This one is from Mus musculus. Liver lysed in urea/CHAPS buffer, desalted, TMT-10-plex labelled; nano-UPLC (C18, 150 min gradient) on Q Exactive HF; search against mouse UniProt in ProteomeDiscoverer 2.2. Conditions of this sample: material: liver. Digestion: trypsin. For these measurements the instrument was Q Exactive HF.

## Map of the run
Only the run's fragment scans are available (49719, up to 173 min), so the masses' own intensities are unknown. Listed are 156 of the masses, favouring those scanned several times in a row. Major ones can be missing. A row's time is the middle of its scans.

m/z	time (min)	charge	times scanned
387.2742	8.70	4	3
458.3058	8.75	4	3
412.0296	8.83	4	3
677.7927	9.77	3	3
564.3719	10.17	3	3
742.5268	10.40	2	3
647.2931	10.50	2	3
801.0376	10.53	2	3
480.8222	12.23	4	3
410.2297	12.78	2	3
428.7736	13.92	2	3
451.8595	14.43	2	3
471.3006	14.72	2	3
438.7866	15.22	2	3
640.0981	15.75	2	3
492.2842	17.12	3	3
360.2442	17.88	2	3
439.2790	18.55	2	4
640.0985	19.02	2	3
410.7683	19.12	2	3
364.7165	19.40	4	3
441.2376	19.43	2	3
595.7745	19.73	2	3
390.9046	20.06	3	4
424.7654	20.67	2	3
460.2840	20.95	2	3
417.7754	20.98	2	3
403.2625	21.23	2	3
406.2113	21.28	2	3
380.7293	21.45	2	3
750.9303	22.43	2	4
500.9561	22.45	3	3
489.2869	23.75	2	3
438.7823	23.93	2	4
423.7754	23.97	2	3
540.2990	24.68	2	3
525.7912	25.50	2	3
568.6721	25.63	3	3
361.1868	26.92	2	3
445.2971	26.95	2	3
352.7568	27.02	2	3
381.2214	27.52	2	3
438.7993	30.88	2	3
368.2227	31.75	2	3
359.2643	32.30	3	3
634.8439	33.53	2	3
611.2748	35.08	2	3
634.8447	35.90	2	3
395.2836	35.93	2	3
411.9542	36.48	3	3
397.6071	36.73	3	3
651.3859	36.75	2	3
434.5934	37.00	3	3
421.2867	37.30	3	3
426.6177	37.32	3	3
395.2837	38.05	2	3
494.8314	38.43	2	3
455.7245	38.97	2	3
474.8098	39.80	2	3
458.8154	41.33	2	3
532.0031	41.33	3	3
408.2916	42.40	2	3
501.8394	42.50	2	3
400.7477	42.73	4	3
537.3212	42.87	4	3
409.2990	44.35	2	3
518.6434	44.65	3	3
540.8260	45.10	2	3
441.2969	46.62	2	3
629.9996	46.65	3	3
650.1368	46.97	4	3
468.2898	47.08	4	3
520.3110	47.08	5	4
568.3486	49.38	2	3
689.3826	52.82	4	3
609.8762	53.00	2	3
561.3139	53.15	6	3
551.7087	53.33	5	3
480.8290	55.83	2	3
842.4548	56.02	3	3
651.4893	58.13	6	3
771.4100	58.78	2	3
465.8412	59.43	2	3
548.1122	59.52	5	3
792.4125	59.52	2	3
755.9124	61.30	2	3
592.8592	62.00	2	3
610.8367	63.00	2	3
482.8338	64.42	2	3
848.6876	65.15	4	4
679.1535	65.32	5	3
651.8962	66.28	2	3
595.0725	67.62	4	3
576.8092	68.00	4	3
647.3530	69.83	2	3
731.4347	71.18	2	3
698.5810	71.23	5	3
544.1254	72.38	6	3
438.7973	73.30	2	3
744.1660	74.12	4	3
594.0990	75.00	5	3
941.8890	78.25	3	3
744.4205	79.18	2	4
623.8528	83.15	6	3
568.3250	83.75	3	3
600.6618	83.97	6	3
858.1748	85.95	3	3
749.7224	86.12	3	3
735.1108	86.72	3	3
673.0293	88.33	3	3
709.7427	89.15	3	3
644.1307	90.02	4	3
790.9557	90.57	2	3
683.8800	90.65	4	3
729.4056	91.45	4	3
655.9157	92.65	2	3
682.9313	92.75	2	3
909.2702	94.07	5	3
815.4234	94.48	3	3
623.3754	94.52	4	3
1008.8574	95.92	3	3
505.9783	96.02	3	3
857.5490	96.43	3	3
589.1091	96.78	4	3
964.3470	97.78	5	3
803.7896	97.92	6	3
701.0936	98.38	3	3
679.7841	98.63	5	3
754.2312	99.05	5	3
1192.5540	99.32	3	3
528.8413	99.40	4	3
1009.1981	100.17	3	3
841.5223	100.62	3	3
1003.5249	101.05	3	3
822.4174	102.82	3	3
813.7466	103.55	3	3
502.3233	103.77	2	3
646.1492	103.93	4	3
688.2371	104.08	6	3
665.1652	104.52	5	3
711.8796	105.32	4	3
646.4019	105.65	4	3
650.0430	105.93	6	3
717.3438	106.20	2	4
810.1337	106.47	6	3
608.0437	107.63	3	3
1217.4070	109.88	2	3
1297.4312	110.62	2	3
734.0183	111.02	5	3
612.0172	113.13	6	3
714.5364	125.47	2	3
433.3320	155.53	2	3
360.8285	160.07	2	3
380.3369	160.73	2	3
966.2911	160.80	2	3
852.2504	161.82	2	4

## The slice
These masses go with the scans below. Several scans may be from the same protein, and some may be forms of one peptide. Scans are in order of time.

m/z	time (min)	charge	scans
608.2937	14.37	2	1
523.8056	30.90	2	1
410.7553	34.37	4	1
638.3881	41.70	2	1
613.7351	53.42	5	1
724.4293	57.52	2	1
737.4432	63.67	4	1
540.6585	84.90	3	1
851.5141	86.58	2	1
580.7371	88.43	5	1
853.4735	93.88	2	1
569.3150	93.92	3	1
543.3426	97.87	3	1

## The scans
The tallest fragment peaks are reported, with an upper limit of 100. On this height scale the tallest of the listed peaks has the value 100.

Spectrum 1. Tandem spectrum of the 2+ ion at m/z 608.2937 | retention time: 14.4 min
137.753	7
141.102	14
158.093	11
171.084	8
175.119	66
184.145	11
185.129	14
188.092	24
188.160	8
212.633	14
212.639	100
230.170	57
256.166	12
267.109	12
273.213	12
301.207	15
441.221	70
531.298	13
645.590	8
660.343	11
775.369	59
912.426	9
Peptide call: [TMT6plex]-ATEEDHER
P(correct): 99%
Other contenders: none close
Protein: ELKS/Rab6-interacting/CAST family member 1 (Erc1, Q99MI1)
Peak annotations:
158.09  y(1)-NH3
175.12  y(1)
230.17  tag ion
267.11  internal-HE
273.21  a(1)
301.21  b(1)
441.22  y(3)
531.30  b(3)
660.34  b(4)
775.37  b(5)
912.43  b(6)

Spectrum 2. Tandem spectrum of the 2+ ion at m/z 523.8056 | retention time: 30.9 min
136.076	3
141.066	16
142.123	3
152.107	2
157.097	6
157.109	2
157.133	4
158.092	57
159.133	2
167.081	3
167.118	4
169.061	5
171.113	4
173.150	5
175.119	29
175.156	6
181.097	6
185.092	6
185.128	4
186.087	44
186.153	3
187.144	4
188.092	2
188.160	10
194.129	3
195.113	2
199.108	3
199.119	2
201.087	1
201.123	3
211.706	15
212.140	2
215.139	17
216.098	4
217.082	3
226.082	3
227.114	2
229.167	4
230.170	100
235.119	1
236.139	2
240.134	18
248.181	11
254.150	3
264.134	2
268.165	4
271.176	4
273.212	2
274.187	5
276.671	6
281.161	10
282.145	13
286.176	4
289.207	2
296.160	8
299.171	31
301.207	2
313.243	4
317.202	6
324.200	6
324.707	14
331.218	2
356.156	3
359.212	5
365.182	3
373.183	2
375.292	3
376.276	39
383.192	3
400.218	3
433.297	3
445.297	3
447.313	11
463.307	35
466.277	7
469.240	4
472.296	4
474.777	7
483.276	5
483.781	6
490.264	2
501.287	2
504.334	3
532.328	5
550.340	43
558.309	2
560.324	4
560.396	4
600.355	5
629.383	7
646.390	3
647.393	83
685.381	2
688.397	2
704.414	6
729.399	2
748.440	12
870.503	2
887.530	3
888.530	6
Peptide call: NALTPSSK[TMT6plex]
P(correct): 99%
Other contenders: none close
Protein: Early endosome antigen 1 (Eea1, Q8BL66)
Peak annotations:
157.10  internal-PS-CO
157.13  internal-AL-CO
158.09  a(2)
167.08  internal-PS-H2O
169.06  b(2)-NH3
171.11  internal-TP-CO
181.10  internal-TP-H2O
185.09  internal-PS
185.13  internal-AL
186.09  b(2)
187.14  internal-LT-CO
199.11  internal-TP
215.14  internal-LT
230.17  tag ion
268.17  internal-ALT-H2O
271.18  a(3)
281.16  b(3)-H2O
282.15  b(3)-NH3
286.18  internal-ALT
299.17  b(3)
324.20  y(4)++
376.28  y(1)
383.19  b(4)-NH3
400.22  b(4)
445.30  y(2)-H2O
463.31  y(2)
532.33  y(3)-H2O
550.34  y(3)
629.38  y(4)-H2O
647.39  y(4)
748.44  y(5)

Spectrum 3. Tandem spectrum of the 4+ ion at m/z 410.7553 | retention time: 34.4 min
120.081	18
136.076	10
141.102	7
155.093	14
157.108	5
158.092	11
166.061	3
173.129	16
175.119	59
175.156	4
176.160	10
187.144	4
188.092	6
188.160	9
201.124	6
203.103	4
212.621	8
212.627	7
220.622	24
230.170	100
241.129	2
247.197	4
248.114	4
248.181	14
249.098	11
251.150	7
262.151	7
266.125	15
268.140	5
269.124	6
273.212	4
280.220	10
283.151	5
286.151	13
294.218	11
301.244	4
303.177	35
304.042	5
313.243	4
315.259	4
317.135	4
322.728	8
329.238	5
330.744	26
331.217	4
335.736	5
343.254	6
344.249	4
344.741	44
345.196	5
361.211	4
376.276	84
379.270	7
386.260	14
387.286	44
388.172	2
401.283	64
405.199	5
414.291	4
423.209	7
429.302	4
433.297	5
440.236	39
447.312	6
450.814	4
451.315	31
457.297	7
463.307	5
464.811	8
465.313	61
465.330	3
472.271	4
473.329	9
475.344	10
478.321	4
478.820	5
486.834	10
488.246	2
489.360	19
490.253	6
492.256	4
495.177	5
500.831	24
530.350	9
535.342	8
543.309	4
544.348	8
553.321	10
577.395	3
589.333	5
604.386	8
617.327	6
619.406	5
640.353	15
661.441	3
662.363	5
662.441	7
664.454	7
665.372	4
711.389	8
Peptide call: [TMT6plex]-K[TMT6plex]TLQASLHQR
P(correct): 99%
Other contenders: none close
Protein: Early endosome antigen 1 (Eea1, Q8BL66)
Peak annotations:
157.11  y(1)-H2O
158.09  y(1)-NH3
175.12  y(1)
220.62  y(3)++
230.17  tag ion
286.15  y(2)-NH3
294.22  b(1)++
303.18  y(2)
335.74  b(2)-H2O++
344.74  b(2)++
401.28  b(3)++
423.21  y(3)-NH3
440.24  y(3)
465.31  b(4)++
500.83  b(5)++
535.34  b(6)-H2O++
544.35  b(6)++
553.32  y(4)
640.35  y(5)
711.39  y(6)

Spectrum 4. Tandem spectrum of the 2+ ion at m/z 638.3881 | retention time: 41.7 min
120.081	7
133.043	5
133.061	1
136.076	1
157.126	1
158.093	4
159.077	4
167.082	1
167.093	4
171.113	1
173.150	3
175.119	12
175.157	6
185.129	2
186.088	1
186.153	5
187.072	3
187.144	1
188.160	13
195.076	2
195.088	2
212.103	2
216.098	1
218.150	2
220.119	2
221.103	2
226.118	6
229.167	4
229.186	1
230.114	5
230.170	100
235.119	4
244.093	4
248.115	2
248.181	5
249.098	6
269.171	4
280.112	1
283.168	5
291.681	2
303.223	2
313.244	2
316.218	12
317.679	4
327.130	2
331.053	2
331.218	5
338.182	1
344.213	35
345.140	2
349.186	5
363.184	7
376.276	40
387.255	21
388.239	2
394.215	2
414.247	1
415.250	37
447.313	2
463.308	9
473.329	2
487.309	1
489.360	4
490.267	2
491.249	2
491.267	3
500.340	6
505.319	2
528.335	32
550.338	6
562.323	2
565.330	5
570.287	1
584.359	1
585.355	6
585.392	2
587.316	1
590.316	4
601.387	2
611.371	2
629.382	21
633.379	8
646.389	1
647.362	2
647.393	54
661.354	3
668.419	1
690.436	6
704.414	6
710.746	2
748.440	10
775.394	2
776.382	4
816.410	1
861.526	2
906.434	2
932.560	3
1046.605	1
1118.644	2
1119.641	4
Against scan 2, this peptide measures about 229.16 Da heavier. Shared peaks include that scan's y(1), y(2), y(3), y(4) and y(5). Shifted by that mass: scan 2's b(2) to 415.25, b(3) to 528.34, b(4) to 629.38.
Peptide call: [TMT6plex]-NALTPSSK[TMT6plex]
P(correct): 99%
Other contenders: none close
Protein: Early endosome antigen 1 (Eea1, Q8BL66)
Peak annotations:
185.13  internal-AL
230.17  tag ion
316.22  a(1)
344.21  b(1)
376.28  y(1)
387.26  a(2)
415.25  b(2)
463.31  y(2)
500.34  a(3)
528.34  b(3)
550.34  y(3)
601.39  a(4)
611.37  b(4)-H2O
629.38  b(4)
647.39  y(4)
748.44  y(5)
861.53  y(6)
932.56  y(7)

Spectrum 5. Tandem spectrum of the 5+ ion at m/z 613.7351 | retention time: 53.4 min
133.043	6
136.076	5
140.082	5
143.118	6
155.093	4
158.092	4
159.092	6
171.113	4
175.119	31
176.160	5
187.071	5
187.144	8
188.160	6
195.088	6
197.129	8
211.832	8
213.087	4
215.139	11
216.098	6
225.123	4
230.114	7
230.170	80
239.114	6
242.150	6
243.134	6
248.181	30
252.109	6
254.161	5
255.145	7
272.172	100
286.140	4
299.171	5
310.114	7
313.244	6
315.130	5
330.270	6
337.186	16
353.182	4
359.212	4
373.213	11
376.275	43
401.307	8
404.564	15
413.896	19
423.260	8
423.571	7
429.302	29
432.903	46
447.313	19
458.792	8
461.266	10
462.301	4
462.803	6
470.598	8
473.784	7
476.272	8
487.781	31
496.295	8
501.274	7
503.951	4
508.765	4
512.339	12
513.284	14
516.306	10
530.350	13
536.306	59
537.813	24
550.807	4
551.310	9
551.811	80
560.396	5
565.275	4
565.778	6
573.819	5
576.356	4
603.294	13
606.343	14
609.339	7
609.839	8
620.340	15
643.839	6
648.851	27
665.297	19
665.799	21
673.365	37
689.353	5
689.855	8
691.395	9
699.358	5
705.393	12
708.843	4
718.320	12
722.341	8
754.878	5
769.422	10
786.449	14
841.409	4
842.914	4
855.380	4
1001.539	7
Peptide call: [TMT6plex]-EEK[TMT6plex]EQHGLQLQGEVSQLHC[Carbamidomethyl]K[TMT6plex]
P(correct): 99%
Other contenders: none close
Protein: Early endosome antigen 1 (Eea1, Q8BL66)
Peak annotations:
133.04  imm. C(cam)
225.12  y(3)+++
230.17  tag ion
286.14  internal-GEV
299.17  internal-GLQ
315.13  internal-QGE
337.19  y(3)++
359.21  b(1)
376.28  y(1)
413.90  b(6)+++
423.26  b(3)++
432.90  b(7)+++
470.60  b(8)+++
487.78  b(4)++
501.27  y(6)++
513.28  b(9)+++
536.31  y(2)
550.81  y(7)++
551.81  b(5)++
620.34  b(6)++
643.84  y(9)++
648.85  b(7)++
673.37  y(3)
699.36  y(10)-NH3++
705.39  b(8)++
769.42  b(9)++
786.45  y(4)
1001.54  y(6)

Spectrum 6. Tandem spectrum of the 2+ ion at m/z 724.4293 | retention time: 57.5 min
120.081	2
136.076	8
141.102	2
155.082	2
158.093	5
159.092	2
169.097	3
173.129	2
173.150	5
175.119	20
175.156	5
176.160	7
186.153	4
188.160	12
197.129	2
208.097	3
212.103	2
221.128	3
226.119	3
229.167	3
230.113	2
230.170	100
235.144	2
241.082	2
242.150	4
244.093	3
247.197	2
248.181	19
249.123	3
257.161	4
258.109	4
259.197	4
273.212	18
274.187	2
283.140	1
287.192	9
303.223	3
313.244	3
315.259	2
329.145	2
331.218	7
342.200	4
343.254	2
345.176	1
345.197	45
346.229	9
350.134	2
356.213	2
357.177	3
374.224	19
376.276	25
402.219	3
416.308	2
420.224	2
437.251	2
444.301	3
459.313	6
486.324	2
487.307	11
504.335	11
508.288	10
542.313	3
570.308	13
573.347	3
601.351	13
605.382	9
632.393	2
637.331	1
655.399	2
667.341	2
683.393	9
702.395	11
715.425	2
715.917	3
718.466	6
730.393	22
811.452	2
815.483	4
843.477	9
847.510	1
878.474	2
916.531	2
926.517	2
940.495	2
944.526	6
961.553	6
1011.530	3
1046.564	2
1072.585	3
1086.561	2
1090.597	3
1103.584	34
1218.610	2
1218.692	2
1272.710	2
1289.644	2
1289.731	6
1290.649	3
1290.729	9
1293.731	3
Peptide call: [TMT6plex]-GSINELTQK[TMT6plex]
P(correct): 99%
Other contenders: none close
Protein: Early endosome antigen 1 (Eea1, Q8BL66)
Peak annotations:
230.17  tag ion
259.20  a(1)
287.19  b(1)
346.23  a(2)
356.21  b(2)-H2O
357.18  internal-INE
374.22  b(2)
376.28  y(1)
459.31  a(3)
486.32  y(2)-H2O
487.31  b(3)
504.34  y(2)
601.35  b(4)
605.38  y(3)
702.40  a(5)
715.43  prec-H2O++
715.92  prec-NH3++
718.47  y(4)
730.39  b(5)
815.48  a(6)
843.48  b(6)
847.51  y(5)
916.53  a(7)
926.52  b(7)-H2O
944.53  b(7)
961.55  y(6)
1072.59  b(8)

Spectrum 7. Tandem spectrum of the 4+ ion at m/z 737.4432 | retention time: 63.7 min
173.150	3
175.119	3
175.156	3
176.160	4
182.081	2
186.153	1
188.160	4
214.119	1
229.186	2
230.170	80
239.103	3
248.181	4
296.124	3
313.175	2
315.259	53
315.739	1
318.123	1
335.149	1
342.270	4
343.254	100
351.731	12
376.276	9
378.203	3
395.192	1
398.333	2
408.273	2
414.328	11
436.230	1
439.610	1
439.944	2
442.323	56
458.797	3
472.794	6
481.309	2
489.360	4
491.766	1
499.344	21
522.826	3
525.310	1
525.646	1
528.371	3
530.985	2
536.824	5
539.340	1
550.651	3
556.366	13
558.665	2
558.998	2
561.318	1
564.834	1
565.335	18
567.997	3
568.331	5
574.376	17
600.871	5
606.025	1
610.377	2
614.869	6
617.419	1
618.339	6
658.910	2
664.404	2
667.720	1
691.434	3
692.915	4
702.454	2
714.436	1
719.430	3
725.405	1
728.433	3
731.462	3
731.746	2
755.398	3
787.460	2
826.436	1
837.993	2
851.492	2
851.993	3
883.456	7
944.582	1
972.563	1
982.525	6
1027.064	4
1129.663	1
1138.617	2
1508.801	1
Peptide call: [TMT6plex]-QK[TMT6plex]EK[TMT6plex]DEQQLQGTINQLK[TMT6plex] isolated at M+2
P(correct): 75%
Other contenders: none close
Protein: Early endosome antigen 1 (Eea1, Q8BL66), if the peptide is right
Peak annotations:
230.17  tag ion
376.28  y(1)
439.61  b(5)+++
439.94  b(5)+++ M+1
489.36  y(2)
525.31  b(7)+++
525.65  b(7)+++ M+1
568.00  b(8)+++
568.33  b(8)+++ M+1
617.42  y(3)
658.91  b(5)++
714.44  y(4)-NH3
731.46  y(4)
787.46  b(7)++
851.49  b(8)++
851.99  b(8)++ M+1

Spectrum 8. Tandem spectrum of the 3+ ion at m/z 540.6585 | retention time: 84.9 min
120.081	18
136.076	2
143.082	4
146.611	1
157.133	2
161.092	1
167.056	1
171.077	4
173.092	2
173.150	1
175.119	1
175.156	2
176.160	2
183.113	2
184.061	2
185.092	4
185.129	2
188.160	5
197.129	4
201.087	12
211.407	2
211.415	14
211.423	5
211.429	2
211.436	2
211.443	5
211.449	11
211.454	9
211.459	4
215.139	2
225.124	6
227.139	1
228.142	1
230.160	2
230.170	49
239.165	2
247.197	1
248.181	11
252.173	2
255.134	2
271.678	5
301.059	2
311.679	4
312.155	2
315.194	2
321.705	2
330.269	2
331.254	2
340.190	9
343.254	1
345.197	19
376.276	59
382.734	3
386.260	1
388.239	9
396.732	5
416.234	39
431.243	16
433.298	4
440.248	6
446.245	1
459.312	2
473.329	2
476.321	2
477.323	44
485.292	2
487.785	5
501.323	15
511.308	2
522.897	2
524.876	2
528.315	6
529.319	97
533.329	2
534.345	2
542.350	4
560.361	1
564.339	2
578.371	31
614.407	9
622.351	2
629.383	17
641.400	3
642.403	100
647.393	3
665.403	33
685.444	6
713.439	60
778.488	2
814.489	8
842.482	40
Peptide call: [TMT6plex]-DALLAELSTTK[TMT6plex]
P(correct): 99%
Other contenders: none close
Protein: Early endosome antigen 1 (Eea1, Q8BL66)
Peak annotations:
157.13  internal-AL-CO
173.09  internal-AE-CO
185.13  internal-AL
201.09  internal-AE
230.16  y(2)-H2O++
230.17  tag ion
239.17  y(2)++
345.20  b(1)
376.28  y(1)
388.24  a(2)
416.23  b(2)
459.31  y(2)-H2O
477.32  y(2)
501.32  a(3)
511.31  b(3)-H2O
529.32  b(3)
560.36  y(3)-H2O
578.37  y(3)
614.41  a(4)
629.38  y(10)-H2O++
642.40  b(4)
647.39  y(4)-H2O
665.40  y(4)
685.44  a(5)
713.44  b(5)
778.49  y(5)
814.49  a(6)
842.48  b(6)

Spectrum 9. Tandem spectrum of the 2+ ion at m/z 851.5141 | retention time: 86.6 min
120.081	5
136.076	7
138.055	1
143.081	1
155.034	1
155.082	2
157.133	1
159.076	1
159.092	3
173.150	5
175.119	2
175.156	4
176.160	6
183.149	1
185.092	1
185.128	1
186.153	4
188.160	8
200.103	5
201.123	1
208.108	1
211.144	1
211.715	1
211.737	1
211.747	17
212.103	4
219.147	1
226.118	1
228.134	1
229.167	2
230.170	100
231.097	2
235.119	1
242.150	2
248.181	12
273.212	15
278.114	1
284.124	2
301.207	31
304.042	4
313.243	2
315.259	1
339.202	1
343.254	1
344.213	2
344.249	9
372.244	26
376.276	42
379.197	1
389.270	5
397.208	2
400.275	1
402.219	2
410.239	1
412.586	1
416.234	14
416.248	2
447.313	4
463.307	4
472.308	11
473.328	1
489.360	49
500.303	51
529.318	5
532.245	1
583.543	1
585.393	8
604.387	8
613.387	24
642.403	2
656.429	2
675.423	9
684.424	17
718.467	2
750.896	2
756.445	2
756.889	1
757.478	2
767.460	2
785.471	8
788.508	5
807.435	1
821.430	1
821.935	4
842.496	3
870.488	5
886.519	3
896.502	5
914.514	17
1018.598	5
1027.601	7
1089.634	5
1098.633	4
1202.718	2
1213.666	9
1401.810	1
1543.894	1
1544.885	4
Peptide call: [TMT6plex]-AAQLATEIADIK[TMT6plex]
P(correct): 99%
Other contenders: none close
Protein: Early endosome antigen 1 (Eea1, Q8BL66)
Peak annotations:
157.13  internal-LA-CO
185.13  internal-LA
200.10  internal-AQ
230.17  tag ion
231.10  internal-TE
242.15  internal-QL
273.21  a(1)
301.21  b(1)
344.25  a(2)
372.24  b(2)
376.28  y(1)
472.31  a(3)
489.36  y(2)
500.30  b(3)
585.39  a(4)
604.39  y(3)
613.39  b(4)
656.43  a(5)
675.42  y(4)
684.42  b(5)
757.48  a(6)
767.46  b(6)-H2O
785.47  b(6)
788.51  y(5)
886.52  a(7)
896.50  b(7)-H2O
914.51  b(7)
1018.60  y(7)
1027.60  b(8)
1089.63  y(8)
1098.63  b(9)
1202.72  y(9)
1213.67  b(10)
1401.81  y(11)
Probably mixed in: [TMT6plex]-ADLINNLGTIAK[TMT6plex], charge 2, m/z 851.02; its peaks: b(2) 416.23, y(2) 447.31, b(3) 529.32, b(4) 642.40, y(5) 718.47, b(5) 756.45, b(6) 870.49

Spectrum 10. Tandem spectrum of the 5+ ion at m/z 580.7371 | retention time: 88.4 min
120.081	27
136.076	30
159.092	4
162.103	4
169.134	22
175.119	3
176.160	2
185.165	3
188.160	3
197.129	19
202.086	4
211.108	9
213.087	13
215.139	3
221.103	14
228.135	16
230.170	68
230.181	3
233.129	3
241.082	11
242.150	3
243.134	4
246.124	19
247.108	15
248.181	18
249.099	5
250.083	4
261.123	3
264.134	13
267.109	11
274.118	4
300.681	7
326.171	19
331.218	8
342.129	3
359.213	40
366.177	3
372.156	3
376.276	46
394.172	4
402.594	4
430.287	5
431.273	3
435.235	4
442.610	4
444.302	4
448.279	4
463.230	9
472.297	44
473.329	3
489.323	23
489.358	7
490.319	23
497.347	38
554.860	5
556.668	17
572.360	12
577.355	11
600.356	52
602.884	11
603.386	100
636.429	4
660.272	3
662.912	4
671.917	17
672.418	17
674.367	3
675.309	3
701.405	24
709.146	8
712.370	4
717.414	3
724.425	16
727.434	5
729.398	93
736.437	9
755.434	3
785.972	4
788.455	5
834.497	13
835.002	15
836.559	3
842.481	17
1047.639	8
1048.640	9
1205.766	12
Peptide call: [TMT6plex]-ELQELVQYPVEHPDK[TMT6plex]FLK[TMT6plex]
P(correct): 99%
Other contenders: none close
Protein: Transitional endoplasmic reticulum ATPase (Vcp, Q01853)
Peak annotations:
120.08  imm. F
136.08  imm. Y
169.13  internal-PV-CO
197.13  internal-PV
213.09  internal-PD
215.14  internal-EL-CO
228.14  internal-VQ
230.17  tag ion
233.13  internal-YP-CO
242.15  internal-LQ
243.13  internal-EL
249.10  internal-EH-H2O
261.12  internal-YP
267.11  internal-EH
326.17  internal-PVE
331.22  a(1)
359.21  b(1)
366.18  internal-VEH
376.28  y(1)
402.59  y(6)+++
444.30  a(2)
448.28  y(7)+++
463.23  internal-PVEH
472.30  b(2)
489.36  y(2)
497.35  y(4)++
554.86  y(5)++
556.67  y(10)+++
572.36  a(3)
600.36  b(3)
603.39  y(6)++
636.43  y(3)
662.91  y(7)-H2O++
671.92  y(7)++
672.42  y(7)++ M+1
675.31  internal-PVEHPD
701.41  a(4)
712.37  b(4)-NH3
717.41  internal-PDK[TMT6plex]F
724.43  y(14)+++
727.43  y(8)-H2O++
729.40  b(4)
736.44  y(8)++
785.97  y(9)++
834.50  y(10)++
835.00  y(10)++ M+1
842.48  b(5)
1205.77  y(6)

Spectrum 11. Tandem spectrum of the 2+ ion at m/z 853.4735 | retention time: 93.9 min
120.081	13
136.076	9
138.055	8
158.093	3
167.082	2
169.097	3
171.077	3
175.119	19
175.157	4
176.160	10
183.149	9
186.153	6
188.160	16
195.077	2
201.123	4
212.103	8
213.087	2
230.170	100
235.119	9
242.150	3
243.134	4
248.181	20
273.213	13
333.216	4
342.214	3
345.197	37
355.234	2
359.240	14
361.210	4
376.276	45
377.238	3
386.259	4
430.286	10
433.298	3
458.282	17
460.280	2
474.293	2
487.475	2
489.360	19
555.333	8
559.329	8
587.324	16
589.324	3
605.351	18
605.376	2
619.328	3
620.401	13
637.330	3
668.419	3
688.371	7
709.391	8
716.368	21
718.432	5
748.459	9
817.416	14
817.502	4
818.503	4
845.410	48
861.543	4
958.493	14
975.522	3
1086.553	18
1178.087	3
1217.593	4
Peptide call: [TMT6plex]-DLEEEIQMLK[TMT6plex]
P(correct): 99%
Other contenders: none close
Protein: ELKS/Rab6-interacting/CAST family member 1 (Erc1, Q99MI1)
Peak annotations:
230.17  tag ion
242.15  internal-IQ
243.13  internal-LE
345.20  b(1)
376.28  y(1)
430.29  a(2)
458.28  b(2)
489.36  y(2)
559.33  a(3)
587.32  b(3)
620.40  y(3)
688.37  a(4)
716.37  b(4)
748.46  y(4)
817.42  a(5)
845.41  b(5)
861.54  y(5)
958.49  b(6)
1086.55  b(7)
1217.59  b(8)

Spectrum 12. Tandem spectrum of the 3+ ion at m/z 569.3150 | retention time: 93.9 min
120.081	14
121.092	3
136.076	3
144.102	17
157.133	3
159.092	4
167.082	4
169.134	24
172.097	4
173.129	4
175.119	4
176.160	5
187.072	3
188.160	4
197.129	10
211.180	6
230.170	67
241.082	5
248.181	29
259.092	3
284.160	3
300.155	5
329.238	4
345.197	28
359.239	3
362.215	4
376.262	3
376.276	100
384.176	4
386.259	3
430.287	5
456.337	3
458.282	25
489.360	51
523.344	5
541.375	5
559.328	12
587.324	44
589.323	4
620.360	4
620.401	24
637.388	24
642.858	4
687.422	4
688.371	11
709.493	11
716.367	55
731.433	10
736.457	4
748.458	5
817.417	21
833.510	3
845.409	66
The same neutral mass as scan 11, in a different charge state and at about the same time. The peaks in common include that scan's b(2), b(3), b(4), b(5), y(1), y(2), y(3) and y(4).
Peptide call: [TMT6plex]-DLEEEIQMLK[TMT6plex]
P(correct): 90%
Other contenders: none close
Protein: ELKS/Rab6-interacting/CAST family member 1 (Erc1, Q99MI1)
Peak annotations:
230.17  tag ion
241.08  internal-EE-H2O
259.09  internal-EE
345.20  b(1)
376.28  y(1)
430.29  a(2)
458.28  b(2)
489.36  y(2)
559.33  a(3)
587.32  b(3)
620.40  y(3)
688.37  a(4)
716.37  b(4)
731.43  y(4)-NH3
748.46  y(4)
817.42  a(5)
845.41  b(5)

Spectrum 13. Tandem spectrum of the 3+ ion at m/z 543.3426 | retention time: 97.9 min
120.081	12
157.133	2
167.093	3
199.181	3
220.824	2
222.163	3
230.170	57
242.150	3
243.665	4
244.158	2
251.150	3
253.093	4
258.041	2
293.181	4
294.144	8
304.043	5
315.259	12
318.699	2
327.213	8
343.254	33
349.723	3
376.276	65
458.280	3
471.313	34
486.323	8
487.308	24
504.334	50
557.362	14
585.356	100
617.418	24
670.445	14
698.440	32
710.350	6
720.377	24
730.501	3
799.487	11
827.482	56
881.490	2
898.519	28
Peptide call: [TMT6plex]-IQNLEALLQK[TMT6plex]
P(correct): 99%
Other contenders: none close
Protein: Early endosome antigen 1 (Eea1, Q8BL66)
Peak annotations:
230.17  tag ion
242.15  internal-LQ
244.16  y(2)-NH3++
315.26  a(1)
343.25  b(1)
376.28  y(1)
471.31  b(2)
486.32  y(2)-H2O
487.31  y(2)-NH3
504.33  y(2)
557.36  a(3)
585.36  b(3)
617.42  y(3)
670.45  a(4)
698.44  b(4)
730.50  y(4)
799.49  a(5)
827.48  b(5)
881.49  b(6)-NH3
898.52  b(6)

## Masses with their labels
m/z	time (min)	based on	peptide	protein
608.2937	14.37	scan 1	[TMT6plex]-ATEEDHER	Erc1
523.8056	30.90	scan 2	NALTPSSK[TMT6plex]	Eea1
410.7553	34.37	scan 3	[TMT6plex]-K[TMT6plex]TLQASLHQR	Eea1
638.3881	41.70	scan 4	[TMT6plex]-NALTPSSK[TMT6plex]	Eea1
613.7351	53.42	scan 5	[TMT6plex]-EEK[TMT6plex]EQHGLQLQGEVSQLHC[Carbamidomethyl]K[TMT6plex]	Eea1
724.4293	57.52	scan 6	[TMT6plex]-GSINELTQK[TMT6plex]	Eea1
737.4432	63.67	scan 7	[TMT6plex]-QK[TMT6plex]EK[TMT6plex]DEQQLQGTINQLK[TMT6plex] isolated at M+2 (uncertain)	Eea1, if the peptide is right
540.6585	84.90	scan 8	[TMT6plex]-DALLAELSTTK[TMT6plex]	Eea1
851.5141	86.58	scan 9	[TMT6plex]-AAQLATEIADIK[TMT6plex]	Eea1
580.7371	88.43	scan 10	[TMT6plex]-ELQELVQYPVEHPDK[TMT6plex]FLK[TMT6plex]	Vcp
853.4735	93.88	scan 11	[TMT6plex]-DLEEEIQMLK[TMT6plex]	Erc1
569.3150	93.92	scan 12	[TMT6plex]-DLEEEIQMLK[TMT6plex]	Erc1
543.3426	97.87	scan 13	[TMT6plex]-IQNLEALLQK[TMT6plex]	Eea1

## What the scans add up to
- Scans 1, 11 and 12: 2 peptides of ELKS/Rab6-interacting/CAST family member 1 (Erc1, Q99MI1). These scans cover residues 325-332 and 400-409 of its 1120 residues.
- Scans 2, 3, 4, 5, 6, 8, 9 and 13: 7 peptides of Early endosome antigen 1 (Eea1, Q8BL66). These scans cover residues 165-176, 295-303, 333-342, 403-422, 525-534, 849-859 and 1389-1396 of its 1411 residues. Scan 7 may belong here too.